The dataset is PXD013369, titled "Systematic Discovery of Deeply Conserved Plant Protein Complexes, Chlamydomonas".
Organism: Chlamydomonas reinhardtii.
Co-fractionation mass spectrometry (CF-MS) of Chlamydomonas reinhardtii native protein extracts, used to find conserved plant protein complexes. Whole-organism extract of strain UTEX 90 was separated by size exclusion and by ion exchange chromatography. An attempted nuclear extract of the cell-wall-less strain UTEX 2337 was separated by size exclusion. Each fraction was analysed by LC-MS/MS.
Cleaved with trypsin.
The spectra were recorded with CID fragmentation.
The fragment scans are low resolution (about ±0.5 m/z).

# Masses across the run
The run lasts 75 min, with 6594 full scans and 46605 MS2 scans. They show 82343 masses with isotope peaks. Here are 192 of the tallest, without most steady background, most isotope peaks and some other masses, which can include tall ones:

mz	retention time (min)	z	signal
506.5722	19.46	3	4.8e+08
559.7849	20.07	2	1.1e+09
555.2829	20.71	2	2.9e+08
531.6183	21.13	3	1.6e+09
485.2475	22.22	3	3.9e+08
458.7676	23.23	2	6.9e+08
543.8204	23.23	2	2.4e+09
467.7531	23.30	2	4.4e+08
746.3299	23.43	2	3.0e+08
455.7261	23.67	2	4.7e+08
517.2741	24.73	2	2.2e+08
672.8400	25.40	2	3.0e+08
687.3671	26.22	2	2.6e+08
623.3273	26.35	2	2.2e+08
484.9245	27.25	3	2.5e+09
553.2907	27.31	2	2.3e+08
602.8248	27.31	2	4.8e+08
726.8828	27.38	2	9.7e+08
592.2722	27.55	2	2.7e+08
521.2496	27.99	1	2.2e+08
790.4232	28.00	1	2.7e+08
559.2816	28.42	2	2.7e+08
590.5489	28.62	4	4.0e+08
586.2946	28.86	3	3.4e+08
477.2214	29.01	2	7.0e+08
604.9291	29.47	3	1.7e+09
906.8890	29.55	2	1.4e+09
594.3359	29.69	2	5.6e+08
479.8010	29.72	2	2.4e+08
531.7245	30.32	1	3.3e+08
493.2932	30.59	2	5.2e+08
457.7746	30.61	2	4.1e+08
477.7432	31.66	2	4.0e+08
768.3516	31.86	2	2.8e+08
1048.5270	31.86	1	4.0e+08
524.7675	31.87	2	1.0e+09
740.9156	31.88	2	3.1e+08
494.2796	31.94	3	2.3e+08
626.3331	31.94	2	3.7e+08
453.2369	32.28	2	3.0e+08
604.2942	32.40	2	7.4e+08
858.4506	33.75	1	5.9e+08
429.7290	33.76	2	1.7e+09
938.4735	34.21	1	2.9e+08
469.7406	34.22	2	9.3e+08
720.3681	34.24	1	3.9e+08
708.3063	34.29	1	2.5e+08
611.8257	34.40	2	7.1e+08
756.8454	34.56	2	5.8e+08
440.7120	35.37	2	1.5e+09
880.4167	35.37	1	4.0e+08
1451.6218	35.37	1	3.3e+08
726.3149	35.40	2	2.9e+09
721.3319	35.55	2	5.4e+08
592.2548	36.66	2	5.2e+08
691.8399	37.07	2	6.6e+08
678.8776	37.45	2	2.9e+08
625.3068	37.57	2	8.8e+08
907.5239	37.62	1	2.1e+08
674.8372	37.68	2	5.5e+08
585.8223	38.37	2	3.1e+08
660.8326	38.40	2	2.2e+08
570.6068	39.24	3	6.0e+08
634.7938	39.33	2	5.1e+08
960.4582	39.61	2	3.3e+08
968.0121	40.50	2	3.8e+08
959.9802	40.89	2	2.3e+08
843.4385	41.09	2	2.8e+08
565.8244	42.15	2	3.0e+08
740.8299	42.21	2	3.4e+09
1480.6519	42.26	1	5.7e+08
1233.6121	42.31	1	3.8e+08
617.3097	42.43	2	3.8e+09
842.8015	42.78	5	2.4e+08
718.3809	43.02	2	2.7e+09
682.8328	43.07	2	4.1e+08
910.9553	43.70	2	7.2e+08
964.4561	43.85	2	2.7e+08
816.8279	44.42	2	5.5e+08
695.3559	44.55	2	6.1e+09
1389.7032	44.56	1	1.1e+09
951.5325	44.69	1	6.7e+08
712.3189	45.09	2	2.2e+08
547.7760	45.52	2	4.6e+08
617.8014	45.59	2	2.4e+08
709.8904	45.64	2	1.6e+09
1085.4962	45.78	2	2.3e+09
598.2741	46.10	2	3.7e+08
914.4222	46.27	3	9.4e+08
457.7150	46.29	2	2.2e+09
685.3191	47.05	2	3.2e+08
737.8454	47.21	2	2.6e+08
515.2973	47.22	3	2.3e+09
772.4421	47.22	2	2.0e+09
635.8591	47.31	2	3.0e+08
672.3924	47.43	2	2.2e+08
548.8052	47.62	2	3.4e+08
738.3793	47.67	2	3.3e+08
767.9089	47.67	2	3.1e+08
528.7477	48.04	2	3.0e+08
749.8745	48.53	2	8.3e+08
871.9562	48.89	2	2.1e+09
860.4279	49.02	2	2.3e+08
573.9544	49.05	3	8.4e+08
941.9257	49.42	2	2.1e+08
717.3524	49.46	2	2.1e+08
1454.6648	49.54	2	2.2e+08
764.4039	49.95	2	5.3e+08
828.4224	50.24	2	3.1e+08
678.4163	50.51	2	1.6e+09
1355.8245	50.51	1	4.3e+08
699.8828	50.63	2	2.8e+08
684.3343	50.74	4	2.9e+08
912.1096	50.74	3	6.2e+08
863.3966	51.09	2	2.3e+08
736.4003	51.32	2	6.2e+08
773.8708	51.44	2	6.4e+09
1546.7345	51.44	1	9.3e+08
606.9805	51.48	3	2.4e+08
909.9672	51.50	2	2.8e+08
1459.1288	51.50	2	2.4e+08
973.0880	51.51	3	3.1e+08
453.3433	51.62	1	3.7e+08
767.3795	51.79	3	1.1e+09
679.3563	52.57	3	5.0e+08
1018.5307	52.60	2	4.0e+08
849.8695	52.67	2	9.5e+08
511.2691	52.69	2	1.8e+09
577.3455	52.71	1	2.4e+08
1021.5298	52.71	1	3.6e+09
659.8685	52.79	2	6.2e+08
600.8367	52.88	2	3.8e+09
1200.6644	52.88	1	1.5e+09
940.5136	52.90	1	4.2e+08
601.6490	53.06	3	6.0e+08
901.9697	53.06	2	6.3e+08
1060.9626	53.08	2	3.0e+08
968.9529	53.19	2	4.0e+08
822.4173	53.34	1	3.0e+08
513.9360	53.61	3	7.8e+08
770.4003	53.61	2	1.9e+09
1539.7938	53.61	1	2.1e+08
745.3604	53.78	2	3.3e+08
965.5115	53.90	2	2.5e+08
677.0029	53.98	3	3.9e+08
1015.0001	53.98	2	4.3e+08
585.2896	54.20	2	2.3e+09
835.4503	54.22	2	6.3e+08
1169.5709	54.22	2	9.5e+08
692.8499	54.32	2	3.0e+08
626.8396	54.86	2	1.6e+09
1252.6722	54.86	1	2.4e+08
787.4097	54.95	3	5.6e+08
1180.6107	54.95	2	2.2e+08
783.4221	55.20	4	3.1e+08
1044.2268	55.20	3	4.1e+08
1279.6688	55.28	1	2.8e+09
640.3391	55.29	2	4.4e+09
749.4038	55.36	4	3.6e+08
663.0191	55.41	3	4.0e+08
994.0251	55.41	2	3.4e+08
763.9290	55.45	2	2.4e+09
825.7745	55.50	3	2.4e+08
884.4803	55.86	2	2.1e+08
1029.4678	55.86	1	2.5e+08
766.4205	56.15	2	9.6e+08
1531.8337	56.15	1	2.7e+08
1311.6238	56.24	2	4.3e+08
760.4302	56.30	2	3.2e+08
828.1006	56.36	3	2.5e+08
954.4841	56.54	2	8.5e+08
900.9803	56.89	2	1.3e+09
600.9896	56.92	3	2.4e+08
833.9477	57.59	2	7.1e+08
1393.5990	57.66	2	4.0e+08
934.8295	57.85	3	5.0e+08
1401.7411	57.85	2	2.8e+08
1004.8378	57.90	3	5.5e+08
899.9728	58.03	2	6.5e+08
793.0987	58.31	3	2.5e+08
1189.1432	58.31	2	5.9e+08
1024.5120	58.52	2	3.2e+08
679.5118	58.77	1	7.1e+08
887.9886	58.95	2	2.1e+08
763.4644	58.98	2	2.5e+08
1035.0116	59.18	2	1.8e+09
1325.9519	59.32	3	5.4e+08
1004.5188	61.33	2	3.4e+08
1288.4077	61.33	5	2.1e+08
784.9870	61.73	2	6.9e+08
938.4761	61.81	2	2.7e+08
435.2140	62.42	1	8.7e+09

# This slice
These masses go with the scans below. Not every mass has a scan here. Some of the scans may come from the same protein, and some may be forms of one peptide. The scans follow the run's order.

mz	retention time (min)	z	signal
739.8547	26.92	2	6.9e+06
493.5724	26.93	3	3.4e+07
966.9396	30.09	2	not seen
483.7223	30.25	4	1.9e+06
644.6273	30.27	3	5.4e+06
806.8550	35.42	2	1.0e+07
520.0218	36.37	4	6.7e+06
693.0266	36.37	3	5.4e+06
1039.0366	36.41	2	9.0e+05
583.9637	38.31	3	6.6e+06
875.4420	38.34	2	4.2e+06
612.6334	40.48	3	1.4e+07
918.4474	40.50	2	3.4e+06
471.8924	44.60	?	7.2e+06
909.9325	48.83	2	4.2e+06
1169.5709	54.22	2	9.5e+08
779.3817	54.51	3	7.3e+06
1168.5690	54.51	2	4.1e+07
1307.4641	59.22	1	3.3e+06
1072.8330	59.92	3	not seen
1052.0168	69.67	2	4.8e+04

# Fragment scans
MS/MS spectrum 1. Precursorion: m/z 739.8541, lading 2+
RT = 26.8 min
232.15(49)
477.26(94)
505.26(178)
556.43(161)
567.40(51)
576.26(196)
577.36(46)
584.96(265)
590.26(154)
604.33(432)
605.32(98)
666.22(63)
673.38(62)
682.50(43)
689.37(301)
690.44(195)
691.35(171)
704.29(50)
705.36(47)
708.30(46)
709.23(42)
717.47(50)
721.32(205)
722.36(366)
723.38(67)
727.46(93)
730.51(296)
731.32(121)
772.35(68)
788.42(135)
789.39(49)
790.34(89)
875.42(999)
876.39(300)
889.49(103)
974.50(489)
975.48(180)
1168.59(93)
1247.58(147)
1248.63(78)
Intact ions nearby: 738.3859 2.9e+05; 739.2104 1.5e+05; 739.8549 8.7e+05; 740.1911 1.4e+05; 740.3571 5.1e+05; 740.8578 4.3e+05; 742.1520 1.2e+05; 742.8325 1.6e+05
Proposed sequence: FYGHVSVVNEDGR (very strong)
Annotated peaks: 232.15: y(2)+, 477.26: a(4)+, 505.26: b(4)+, 556.43: y(10)++, 584.96: y(11)++, 590.26: y(5)+, 604.33: b(5)+, 605.32: b(5)+ iso1, 666.22: y(12)++, 673.38: b(6)-H2O+, 689.37: y(6)+, 691.35: b(6)+, 772.35: b(7)-H2O+, 788.42: y(7)+, 789.39: y(7)+ iso1, 790.34: b(7)+, 875.42: y(8)+, 876.39: y(8)+ iso1, 889.49: b(8)+, 974.50: y(9)+, 975.48: y(9)+ iso1, 1168.59: y(11)+, 1247.58: b(11)+, 1248.63: b(11)+ iso1

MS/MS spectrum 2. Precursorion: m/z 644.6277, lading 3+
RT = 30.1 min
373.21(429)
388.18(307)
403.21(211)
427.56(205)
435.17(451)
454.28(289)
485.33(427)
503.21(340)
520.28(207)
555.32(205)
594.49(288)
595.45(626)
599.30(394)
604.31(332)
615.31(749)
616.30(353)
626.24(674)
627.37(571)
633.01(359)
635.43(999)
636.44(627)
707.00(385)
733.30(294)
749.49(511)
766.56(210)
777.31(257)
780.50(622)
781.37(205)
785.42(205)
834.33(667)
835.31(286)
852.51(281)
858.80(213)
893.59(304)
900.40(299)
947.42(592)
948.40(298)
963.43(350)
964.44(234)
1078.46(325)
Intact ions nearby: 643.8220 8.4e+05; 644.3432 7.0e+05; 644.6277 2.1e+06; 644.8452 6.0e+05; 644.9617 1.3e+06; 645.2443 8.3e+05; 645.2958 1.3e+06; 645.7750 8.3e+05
Proposed sequence: YRDAHPNDWEQFPEK (very strong)
Annotated peaks: 373.21: y(3)+, 427.56: b(7)++, 435.17: b(3)+, 485.33: b(8)++, 520.28: y(4)+, 707.00: b(11)++, 749.49: y(12)++, 777.31: y(6)+, 780.50: b(12)++, 893.59: b(14)++, 963.43: y(7)+, 964.44: y(7)+ iso1, 1078.46: y(8)+

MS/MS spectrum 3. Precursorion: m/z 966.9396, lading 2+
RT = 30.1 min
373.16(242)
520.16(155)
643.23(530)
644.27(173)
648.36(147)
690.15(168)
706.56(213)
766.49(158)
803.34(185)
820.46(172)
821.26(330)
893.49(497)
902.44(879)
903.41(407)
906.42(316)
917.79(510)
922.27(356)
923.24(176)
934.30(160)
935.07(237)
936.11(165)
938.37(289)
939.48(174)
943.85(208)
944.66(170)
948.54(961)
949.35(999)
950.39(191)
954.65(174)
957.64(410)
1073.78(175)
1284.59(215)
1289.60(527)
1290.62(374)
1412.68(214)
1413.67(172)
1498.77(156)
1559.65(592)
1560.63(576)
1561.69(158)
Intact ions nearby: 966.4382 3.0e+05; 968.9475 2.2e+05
Proposed sequence: YRDAHPNDWEQFPEK with an M+1 precursor (strong)
Annotated peaks: 373.16: y(3)+, 520.16: y(4)+, 643.23: b(5)+, 644.27: b(5)+ iso1, 648.36: y(5)+, 893.49: b(14)++, 957.64: precursor-H2O++, 1284.59: b(10)+, 1289.60: y(10)+, 1290.62: y(10)+ iso1, 1412.68: b(11)+, 1413.67: b(11)+ iso1, 1559.65: b(12)+, 1560.63: b(12)+ iso1

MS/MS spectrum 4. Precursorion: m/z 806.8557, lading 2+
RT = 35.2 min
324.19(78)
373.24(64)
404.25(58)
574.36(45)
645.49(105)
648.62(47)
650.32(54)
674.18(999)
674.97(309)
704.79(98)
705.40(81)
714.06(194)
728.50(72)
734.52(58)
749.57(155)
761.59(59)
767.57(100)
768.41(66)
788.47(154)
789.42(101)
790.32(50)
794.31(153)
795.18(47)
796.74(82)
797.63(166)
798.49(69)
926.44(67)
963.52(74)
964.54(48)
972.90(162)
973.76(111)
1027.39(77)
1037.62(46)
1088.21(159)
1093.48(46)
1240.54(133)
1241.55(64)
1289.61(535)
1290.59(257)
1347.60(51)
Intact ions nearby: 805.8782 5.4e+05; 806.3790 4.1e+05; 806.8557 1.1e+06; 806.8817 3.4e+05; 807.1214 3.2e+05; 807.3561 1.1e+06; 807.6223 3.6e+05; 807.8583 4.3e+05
Against scan 2, this peptide measures about 319.16 Da lighter. The peaks in common include scan 2's y(3)+, y(7)+ and y(12)++.
Proposed sequence: DAHPNDWEQFPEK (very strong)
Annotated peaks: 324.19: b(3)+, 373.24: y(3)+, 404.25: b(4)-NH3+, 645.49: y(10)++, 648.62: y(5)+, 650.32: b(6)+, 704.79: y(11)-H2O++, 714.06: y(11)++, 749.57: y(12)++, 797.63: precursor-H2O++, 963.52: y(7)+, 964.54: y(7)+ iso1, 1093.48: b(9)+, 1240.54: b(10)+, 1241.55: b(10)+ iso1, 1289.61: y(10)+, 1290.59: y(10)+ iso1

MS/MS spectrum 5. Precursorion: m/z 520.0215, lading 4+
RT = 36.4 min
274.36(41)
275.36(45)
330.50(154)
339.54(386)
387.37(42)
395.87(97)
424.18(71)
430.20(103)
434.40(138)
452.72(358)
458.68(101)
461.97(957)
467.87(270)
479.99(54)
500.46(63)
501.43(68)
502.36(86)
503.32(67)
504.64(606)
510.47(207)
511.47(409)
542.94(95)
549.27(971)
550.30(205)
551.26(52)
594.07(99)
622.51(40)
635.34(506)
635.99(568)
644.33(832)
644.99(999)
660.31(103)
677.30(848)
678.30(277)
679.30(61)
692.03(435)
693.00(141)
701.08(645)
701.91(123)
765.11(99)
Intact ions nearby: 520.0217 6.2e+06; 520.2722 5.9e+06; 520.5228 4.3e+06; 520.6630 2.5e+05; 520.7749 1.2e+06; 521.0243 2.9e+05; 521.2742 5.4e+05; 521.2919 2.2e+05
Proposed sequence: LKQQHFFVSATIQDC[Carbamidomethyl]VR (strong)
Annotated peaks: 274.36: y(2)+, 275.36: y(4)++, 395.87: y(6)++, 430.20: b(11)+++, 434.40: y(3)+, 467.87: b(12)+++, 510.47: b(13)+++, 549.27: y(4)+, 550.30: y(4)+ iso1, 594.07: b(10)++, 635.34: b(5)+, 644.33: b(11)++, 660.31: y(5)-NH3+, 677.30: y(5)+, 678.30: y(5)+ iso1, 701.08: b(12)++, 765.11: b(13)++

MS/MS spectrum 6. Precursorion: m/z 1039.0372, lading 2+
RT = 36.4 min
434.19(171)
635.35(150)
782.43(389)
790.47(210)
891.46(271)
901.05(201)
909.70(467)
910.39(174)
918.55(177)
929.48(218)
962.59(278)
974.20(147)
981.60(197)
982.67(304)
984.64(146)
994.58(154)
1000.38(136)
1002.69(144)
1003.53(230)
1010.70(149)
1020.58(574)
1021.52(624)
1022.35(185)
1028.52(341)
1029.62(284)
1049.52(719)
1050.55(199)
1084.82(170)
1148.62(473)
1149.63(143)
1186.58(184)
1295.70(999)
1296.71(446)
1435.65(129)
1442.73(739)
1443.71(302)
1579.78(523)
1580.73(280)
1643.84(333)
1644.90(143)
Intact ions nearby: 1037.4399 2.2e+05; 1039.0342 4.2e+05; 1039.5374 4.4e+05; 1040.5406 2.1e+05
Proposed sequence: LKQQHFFVSATIQDC[Carbamidomethyl]VR (very strong)
Annotated peaks: 434.19: y(3)+, 635.35: b(5)+, 782.43: b(6)+, 790.47: y(6)+, 891.46: y(7)+, 918.55: y(15)++, 929.48: b(7)+, 962.59: y(8)+, 982.67: y(16)++, 1010.70: b(8)-H2O+, 1028.52: b(8)+, 1029.62: b(8)+ iso1, 1049.52: y(9)+, 1050.55: y(9)+ iso1, 1148.62: y(10)+, 1149.63: y(10)+ iso1, 1186.58: b(10)+, 1295.70: y(11)+, 1296.71: y(11)+ iso1, 1442.73: y(12)+, 1443.71: y(12)+ iso1, 1579.78: y(13)+, 1580.73: y(13)+ iso1, 1643.84: b(14)+, 1644.90: b(14)+ iso1

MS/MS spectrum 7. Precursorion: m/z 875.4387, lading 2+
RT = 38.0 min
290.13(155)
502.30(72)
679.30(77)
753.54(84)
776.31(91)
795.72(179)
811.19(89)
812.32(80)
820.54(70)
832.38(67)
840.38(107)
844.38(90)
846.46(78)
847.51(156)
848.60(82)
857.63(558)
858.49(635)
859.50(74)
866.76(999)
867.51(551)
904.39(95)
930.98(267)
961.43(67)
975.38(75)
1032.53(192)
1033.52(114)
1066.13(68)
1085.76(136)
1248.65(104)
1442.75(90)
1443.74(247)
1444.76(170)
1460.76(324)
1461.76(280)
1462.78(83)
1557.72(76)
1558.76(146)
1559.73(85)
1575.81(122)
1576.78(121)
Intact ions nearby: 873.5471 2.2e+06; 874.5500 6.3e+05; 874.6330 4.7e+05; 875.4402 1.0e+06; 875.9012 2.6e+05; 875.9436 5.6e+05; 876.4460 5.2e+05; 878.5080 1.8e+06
Proposed sequence: QRAETLSSVLYPDDR (strong)
Annotated peaks: 290.13: y(2)+, 502.30: y(4)+, 866.76: precursor-H2O++, 1085.76: b(10)+, 1248.65: b(11)+, 1442.75: b(13)-H2O+, 1443.74: b(13)-NH3+, 1444.76: b(13)-NH3+ iso1, 1460.76: b(13)+, 1461.76: b(13)+ iso1, 1557.72: b(14)-H2O+, 1558.76: b(14)-NH3+, 1559.73: b(14)-NH3+ iso1, 1575.81: b(14)+, 1576.78: b(14)+ iso1

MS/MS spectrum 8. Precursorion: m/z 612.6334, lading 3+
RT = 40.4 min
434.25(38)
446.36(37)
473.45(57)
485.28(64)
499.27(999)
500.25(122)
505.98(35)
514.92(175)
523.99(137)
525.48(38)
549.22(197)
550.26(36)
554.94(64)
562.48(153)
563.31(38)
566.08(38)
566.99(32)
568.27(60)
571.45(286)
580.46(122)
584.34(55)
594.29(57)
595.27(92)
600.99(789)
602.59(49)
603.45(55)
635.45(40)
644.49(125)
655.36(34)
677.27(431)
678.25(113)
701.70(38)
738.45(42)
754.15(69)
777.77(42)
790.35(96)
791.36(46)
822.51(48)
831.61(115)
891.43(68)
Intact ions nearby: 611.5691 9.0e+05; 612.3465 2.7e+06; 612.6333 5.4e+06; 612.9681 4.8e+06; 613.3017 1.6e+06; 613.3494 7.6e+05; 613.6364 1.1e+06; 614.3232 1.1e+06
Relative to scan 5, the neutral mass is about 241.18 Da lighter. Recurring here: that scan's y(3)+, y(4)+ and y(5)+. Moved by the same mass, divided by the ion's charge: that scan's b(11)++ to 523.99 (b(9)++ here), b(12)++ to 580.46 (b(10)++ here), b(13)++ to 644.49 (b(11)++ here).
Proposed sequence: QQHFFVSATIQDC[Carbamidomethyl]VR (very strong)
Annotated peaks: 434.25: y(3)+, 446.36: y(7)++, 514.92: b(9)-H2O++, 523.99: b(9)++, 525.48: y(9)++, 549.22: y(4)+, 550.26: y(4)+ iso1, 571.45: b(10)-H2O++, 580.46: b(10)++, 644.49: b(11)++, 677.27: y(5)+, 678.25: y(5)+ iso1, 790.35: y(6)+, 791.36: y(6)+ iso1, 831.61: b(14)++, 891.43: y(7)+

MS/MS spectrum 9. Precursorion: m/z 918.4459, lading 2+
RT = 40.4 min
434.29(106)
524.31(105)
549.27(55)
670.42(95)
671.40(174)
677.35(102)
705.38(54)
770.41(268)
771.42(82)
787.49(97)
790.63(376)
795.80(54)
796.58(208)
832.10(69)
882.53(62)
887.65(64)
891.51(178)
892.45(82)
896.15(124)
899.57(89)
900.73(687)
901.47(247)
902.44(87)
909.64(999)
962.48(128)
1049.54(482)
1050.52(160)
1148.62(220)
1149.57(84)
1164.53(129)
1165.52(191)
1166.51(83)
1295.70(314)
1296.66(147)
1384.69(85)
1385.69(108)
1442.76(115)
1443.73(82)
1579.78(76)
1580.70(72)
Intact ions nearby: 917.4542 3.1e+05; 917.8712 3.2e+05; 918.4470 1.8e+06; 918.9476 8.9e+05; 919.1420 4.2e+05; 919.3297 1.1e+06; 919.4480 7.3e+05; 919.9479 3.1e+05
Same neutral mass as scan 8, in a different charge state and at about the same time. Shared peaks include scan 8's y(3)+, y(4)+, y(5)+ and y(7)+.
Proposed sequence: QQHFFVSATIQDC[Carbamidomethyl]VR (very strong)
Annotated peaks: 434.29: y(3)+, 524.31: b(4)-NH3+, 549.27: y(4)+, 670.42: b(5)-H2O+, 671.40: b(5)-NH3+, 677.35: y(5)+, 770.41: b(6)-NH3+, 771.42: b(6)-NH3+ iso1, 787.49: b(6)+, 790.63: y(13)++ or y(6)+, 891.51: y(7)+, 892.45: y(7)+ iso1, 909.64: precursor-H2O++, 962.48: y(8)+, 1049.54: y(9)+, 1050.52: y(9)+ iso1, 1148.62: y(10)+, 1149.57: y(10)+ iso1, 1295.70: y(11)+, 1296.66: y(11)+ iso1, 1384.69: b(12)-H2O+, 1385.69: b(12)-NH3+, 1442.76: y(12)+, 1443.73: y(12)+ iso1, 1579.78: y(13)+, 1580.70: y(13)+ iso1

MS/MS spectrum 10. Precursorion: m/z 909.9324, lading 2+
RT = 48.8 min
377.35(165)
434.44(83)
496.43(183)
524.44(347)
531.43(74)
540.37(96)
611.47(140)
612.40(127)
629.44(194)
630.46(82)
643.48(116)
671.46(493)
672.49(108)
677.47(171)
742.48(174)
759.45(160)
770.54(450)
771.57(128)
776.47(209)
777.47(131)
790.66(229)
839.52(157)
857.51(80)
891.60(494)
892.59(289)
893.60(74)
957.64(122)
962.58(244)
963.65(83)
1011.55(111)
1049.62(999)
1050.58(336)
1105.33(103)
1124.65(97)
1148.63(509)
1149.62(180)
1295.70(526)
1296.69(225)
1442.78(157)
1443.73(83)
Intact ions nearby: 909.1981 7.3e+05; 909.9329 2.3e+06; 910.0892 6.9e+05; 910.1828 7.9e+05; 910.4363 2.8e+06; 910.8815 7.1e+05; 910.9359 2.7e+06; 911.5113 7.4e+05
Relative to scan 9, this peptide measures about 17.03 Da lighter. Shared peaks include that scan's y(3)+, y(5)+, y(7)+, y(8)+, y(9)+, y(10)+, y(11)+ and y(12)+. Moved by the same mass: that scan's b(6)+ to 770.54.
Proposed sequence: [Gln->pyro-Glu]-QQHFFVSATIQDC[Carbamidomethyl]VR (very strong)
Annotated peaks: 377.35: b(3)+, 434.44: y(3)+, 496.43: a(4)+, 524.44: b(4)+, 531.43: y(4)-H2O+, 643.48: a(5)+, 671.46: b(5)+, 672.49: b(5)+ iso1, 677.47: y(5)+, 742.48: a(6)+, 770.54: b(6)+, 771.57: b(6)+ iso1, 790.66: y(6)+ or y(13)++, 839.52: b(7)-H2O+, 857.51: b(7)+, 891.60: y(7)+, 892.59: y(7)+ iso1, 962.58: y(8)+, 963.65: y(8)+ iso1, 1011.55: b(9)-H2O+, 1049.62: y(9)+, 1050.58: y(9)+ iso1, 1124.65: b(10)-H2O+, 1148.63: y(10)+, 1149.62: y(10)+ iso1, 1295.70: y(11)+, 1296.69: y(11)+ iso1, 1442.78: y(12)+, 1443.73: y(12)+ iso1

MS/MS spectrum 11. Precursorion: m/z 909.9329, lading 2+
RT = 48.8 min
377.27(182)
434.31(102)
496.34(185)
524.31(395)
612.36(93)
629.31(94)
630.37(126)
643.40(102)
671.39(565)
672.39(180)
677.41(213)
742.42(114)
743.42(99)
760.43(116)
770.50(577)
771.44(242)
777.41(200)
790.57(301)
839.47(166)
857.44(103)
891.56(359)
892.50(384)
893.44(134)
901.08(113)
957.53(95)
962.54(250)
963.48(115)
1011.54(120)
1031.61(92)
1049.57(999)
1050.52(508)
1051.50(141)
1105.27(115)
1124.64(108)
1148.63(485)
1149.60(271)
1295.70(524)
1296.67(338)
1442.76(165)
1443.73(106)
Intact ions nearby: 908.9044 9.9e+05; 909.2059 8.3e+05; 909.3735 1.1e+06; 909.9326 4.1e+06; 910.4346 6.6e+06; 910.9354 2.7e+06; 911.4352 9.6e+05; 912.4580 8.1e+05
Same precursor as scan 10 and at about the same time. Shared peaks include scan 10's y(3)+, y(5)+, y(7)+, y(8)+, y(9)+, y(10)+, y(11)+ and y(12)+.
Proposed sequence: [Gln->pyro-Glu]-QQHFFVSATIQDC[Carbamidomethyl]VR (very strong)
Annotated peaks: 377.27: b(3)+, 434.31: y(3)+, 496.34: a(4)+, 524.31: b(4)+, 643.40: a(5)+, 671.39: b(5)+, 672.39: b(5)+ iso1, 677.41: y(5)+, 742.42: a(6)+, 770.50: b(6)+, 771.44: b(6)+ iso1, 790.57: y(6)+ or y(13)++, 839.47: b(7)-H2O+, 857.44: b(7)+, 891.56: y(7)+, 901.08: precursor-H2O++, 962.54: y(8)+, 963.48: y(8)+ iso1, 1011.54: b(9)-H2O+, 1031.61: y(9)-H2O+, 1049.57: y(9)+, 1050.52: y(9)+ iso1, 1124.64: b(10)-H2O+, 1148.63: y(10)+, 1149.60: y(10)+ iso1, 1295.70: y(11)+, 1296.67: y(11)+ iso1, 1442.76: y(12)+, 1443.73: y(12)+ iso1

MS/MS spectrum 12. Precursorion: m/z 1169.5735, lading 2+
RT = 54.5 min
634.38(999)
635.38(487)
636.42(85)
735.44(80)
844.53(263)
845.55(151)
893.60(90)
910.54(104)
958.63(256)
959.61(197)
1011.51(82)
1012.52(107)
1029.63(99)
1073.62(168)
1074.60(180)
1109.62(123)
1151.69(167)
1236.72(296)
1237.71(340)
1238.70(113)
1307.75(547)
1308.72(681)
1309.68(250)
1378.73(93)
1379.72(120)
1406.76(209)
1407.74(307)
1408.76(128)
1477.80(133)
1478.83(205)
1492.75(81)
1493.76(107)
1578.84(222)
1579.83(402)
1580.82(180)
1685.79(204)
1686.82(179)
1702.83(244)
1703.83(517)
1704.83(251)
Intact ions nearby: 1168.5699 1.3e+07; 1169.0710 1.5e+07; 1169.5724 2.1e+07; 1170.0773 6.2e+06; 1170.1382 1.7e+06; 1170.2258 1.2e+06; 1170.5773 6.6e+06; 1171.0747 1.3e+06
Proposed sequence: WNAGETVTAVAYDNPIPGFGTR with an M+2 precursor (strong)
Annotated peaks: 634.38: y(6)+, 635.38: y(6)+ iso1, 844.53: y(8)+, 845.55: y(8)+ iso1, 958.63: y(9)+, 959.61: y(9)+ iso1, 1011.51: b(10)-H2O+, 1012.52: b(10)-NH3+, 1029.63: b(10)+, 1073.62: y(10)+, 1236.72: y(11)+, 1307.75: y(12)+, 1378.73: b(13)+, 1406.76: y(13)+, 1477.80: y(14)+, 1492.75: b(14)+, 1578.84: y(15)+, 1685.79: b(16)-NH3+, 1686.82: b(16)-NH3+ iso1, 1702.83: b(16)+

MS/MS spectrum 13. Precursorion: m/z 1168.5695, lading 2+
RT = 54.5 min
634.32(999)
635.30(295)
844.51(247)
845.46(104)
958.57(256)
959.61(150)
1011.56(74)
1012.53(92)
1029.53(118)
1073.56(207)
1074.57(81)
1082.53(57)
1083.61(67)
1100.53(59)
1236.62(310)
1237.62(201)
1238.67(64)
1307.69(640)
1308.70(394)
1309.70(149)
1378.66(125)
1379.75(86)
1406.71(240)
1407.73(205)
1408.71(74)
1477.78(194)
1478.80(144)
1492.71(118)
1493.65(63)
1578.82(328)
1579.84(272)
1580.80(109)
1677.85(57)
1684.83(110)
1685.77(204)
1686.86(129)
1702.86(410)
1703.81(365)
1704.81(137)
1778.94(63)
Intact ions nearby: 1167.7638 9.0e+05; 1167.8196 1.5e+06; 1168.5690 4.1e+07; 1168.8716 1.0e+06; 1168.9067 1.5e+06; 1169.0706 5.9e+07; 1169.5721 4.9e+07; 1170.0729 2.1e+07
Proposed sequence: WNAGETVTAVAYDNPIPGFGTR (very strong)
Annotated peaks: 634.32: y(6)+, 635.30: y(6)+ iso1, 844.51: y(8)+, 845.46: y(8)+ iso1, 958.57: y(9)+, 959.61: y(9)+ iso1, 1011.56: b(10)-H2O+, 1012.53: b(10)-NH3+, 1029.53: b(10)+, 1073.56: y(10)+, 1074.57: y(10)+ iso1, 1082.53: b(11)-H2O+, 1083.61: b(11)-NH3+, 1100.53: b(11)+, 1236.62: y(11)+, 1237.62: y(11)+ iso1, 1307.69: y(12)+, 1308.70: y(12)+ iso1, 1378.66: b(13)+, 1379.75: b(13)+ iso1, 1406.71: y(13)+, 1407.73: y(13)+ iso1, 1477.78: y(14)+, 1478.80: y(14)+ iso1, 1492.71: b(14)+, 1493.65: b(14)+ iso1, 1578.82: y(15)+, 1579.84: y(15)+ iso1, 1677.85: y(16)+, 1684.83: b(16)-H2O+, 1685.77: b(16)-NH3+, 1686.86: b(16)-NH3+ iso1, 1702.86: b(16)+, 1703.81: b(16)+ iso1, 1778.94: y(17)+

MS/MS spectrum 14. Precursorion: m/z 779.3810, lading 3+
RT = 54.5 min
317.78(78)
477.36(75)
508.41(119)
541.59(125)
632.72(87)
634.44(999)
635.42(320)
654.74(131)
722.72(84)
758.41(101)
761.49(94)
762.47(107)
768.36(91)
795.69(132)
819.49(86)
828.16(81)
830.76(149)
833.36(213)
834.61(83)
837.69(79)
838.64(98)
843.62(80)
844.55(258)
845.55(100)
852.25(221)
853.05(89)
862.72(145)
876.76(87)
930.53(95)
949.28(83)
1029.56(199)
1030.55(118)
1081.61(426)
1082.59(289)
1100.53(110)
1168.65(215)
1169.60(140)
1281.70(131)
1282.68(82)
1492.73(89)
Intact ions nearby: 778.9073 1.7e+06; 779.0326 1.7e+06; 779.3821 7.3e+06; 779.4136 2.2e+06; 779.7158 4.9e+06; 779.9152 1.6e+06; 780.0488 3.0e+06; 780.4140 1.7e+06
The same neutral mass as scan 13, in a different charge state and at about the same time. The peaks in common include scan 13's b(10)+, b(11)+, b(14)+, y(6)+ and y(8)+.
Proposed sequence: WNAGETVTAVAYDNPIPGFGTR (strong)
Annotated peaks: 317.78: y(6)++, 632.72: b(12)++, 634.44: y(6)+, 635.42: y(6)+ iso1, 654.74: y(12)++, 758.41: b(7)+, 795.69: b(15)++, 844.55: y(8)+, 845.55: y(8)+ iso1, 852.25: b(16)++, 930.53: b(9)+, 1029.56: b(10)+, 1030.55: b(10)+ iso1, 1081.61: b(21)++, 1100.53: b(11)+, 1492.73: b(14)+

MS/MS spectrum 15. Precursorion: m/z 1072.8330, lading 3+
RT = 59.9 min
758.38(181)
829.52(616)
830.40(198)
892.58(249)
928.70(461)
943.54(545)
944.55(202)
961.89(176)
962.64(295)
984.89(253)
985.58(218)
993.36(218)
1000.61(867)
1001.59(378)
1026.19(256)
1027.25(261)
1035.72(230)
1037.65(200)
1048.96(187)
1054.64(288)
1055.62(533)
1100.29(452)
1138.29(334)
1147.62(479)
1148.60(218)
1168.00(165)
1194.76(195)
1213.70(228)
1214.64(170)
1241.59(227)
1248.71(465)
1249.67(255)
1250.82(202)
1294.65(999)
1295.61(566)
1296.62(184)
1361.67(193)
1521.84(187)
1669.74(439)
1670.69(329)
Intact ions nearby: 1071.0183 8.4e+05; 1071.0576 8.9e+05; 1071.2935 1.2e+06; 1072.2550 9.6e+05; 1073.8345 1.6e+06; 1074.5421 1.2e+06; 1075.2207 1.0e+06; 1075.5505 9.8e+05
Proposed sequence: [Gln->pyro-Glu]-QTIQNGFQHEQPDYWLTFGNPWEIER (strong)
Annotated peaks: 829.52: y(6)+, 830.40: y(6)+ iso1, 928.70: b(15)++, 943.54: y(7)+, 944.55: y(7)+ iso1, 961.89: y(15)++, 984.89: b(16)++, 1000.61: y(8)+, 1001.59: y(8)+ iso1, 1026.19: y(16)++, 1035.72: b(17)++, 1037.65: b(9)+, 1100.29: b(18)-H2O++, 1147.62: y(9)+, 1194.76: b(20)++, 1248.71: y(10)+, 1249.67: y(10)+ iso1, 1294.65: b(11)+, 1295.61: b(11)+ iso1, 1361.67: y(11)+, 1521.84: b(25)++, 1669.74: b(14)+, 1670.69: b(14)+ iso1

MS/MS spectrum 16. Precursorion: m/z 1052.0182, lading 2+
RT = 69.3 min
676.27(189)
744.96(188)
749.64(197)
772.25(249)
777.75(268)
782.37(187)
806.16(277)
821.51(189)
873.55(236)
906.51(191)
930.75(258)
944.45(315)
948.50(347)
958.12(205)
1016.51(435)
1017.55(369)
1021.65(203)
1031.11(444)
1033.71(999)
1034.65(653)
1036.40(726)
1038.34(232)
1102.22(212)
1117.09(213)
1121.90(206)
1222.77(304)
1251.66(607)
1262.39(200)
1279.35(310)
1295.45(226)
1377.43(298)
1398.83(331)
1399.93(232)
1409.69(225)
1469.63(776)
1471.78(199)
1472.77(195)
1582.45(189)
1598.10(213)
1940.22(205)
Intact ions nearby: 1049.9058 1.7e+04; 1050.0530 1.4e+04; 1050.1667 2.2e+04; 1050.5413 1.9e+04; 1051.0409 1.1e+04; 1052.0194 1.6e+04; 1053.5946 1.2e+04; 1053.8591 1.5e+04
Proposed sequence: EFDLEAFNTGDYVAAILSK (weak)
Annotated peaks: 948.50: b(8)-H2O+, 1036.40: y(10)+, 1251.66: y(12)+, 1398.83: y(13)+, 1399.93: y(13)+ iso1, 1469.63: y(14)+

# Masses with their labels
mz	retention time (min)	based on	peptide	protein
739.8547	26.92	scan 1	FYGHVSVVNEDGR	Alpha-1,4 glucan phosphorylase (A8IYK1)
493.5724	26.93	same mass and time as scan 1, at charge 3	FYGHVSVVNEDGR	Alpha-1,4 glucan phosphorylase (A8IYK1)
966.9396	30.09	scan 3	YRDAHPNDWEQFPEK with an M+1 precursor	Alpha-1,4 glucan phosphorylase (A8IYK1)
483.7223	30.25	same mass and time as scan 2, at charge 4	YRDAHPNDWEQFPEK	Alpha-1,4 glucan phosphorylase (A8IYK1)
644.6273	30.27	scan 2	YRDAHPNDWEQFPEK	Alpha-1,4 glucan phosphorylase (A8IYK1)
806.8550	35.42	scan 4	DAHPNDWEQFPEK	Alpha-1,4 glucan phosphorylase (A8IYK1)
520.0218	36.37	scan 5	LKQQHFFVSATIQDC[Carbamidomethyl]VR	Alpha-1,4 glucan phosphorylase (A8IYK1)
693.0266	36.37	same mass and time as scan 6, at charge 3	LKQQHFFVSATIQDC[Carbamidomethyl]VR	Alpha-1,4 glucan phosphorylase (A8IYK1)
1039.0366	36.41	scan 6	LKQQHFFVSATIQDC[Carbamidomethyl]VR	Alpha-1,4 glucan phosphorylase (A8IYK1)
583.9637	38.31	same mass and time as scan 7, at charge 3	QRAETLSSVLYPDDR	Alpha-1,4 glucan phosphorylase (A8IYK1)
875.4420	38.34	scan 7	QRAETLSSVLYPDDR	Alpha-1,4 glucan phosphorylase (A8IYK1)
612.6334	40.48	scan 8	QQHFFVSATIQDC[Carbamidomethyl]VR	Alpha-1,4 glucan phosphorylase (A8IYK1)
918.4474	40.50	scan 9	QQHFFVSATIQDC[Carbamidomethyl]VR	Alpha-1,4 glucan phosphorylase (A8IYK1)
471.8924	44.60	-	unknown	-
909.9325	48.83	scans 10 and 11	[Gln->pyro-Glu]-QQHFFVSATIQDC[Carbamidomethyl]VR	Alpha-1,4 glucan phosphorylase (A8IYK1)
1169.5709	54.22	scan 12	WNAGETVTAVAYDNPIPGFGTR with an M+2 precursor	Alpha-1,4 glucan phosphorylase (A8IYK1)
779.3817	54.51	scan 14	WNAGETVTAVAYDNPIPGFGTR	Alpha-1,4 glucan phosphorylase (A8IYK1)
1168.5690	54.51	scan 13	WNAGETVTAVAYDNPIPGFGTR	Alpha-1,4 glucan phosphorylase (A8IYK1)
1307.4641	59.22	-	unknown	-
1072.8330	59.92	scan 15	[Gln->pyro-Glu]-QTIQNGFQHEQPDYWLTFGNPWEIER	Alpha-1,4 glucan phosphorylase (A8IYK1)
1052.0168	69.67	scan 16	EFDLEAFNTGDYVAAILSK (uncertain)	Alpha-1,4 glucan phosphorylase (A8IYK1), if the peptide is right

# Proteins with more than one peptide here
- Scans 1, 2, 3, 4, 5, 6, 7, 8, 9, 10, 11, 12, 13, 14 and 15: 8 peptides of Alpha-1,4 glucan phosphorylase (CHLRE_12g552200v5, A8IYK1). These scans cover residues 334-359, 368-380, 385-406, 440-454, 463-479 and 481-495 of its 1010 residues. Scan 16 may belong here too.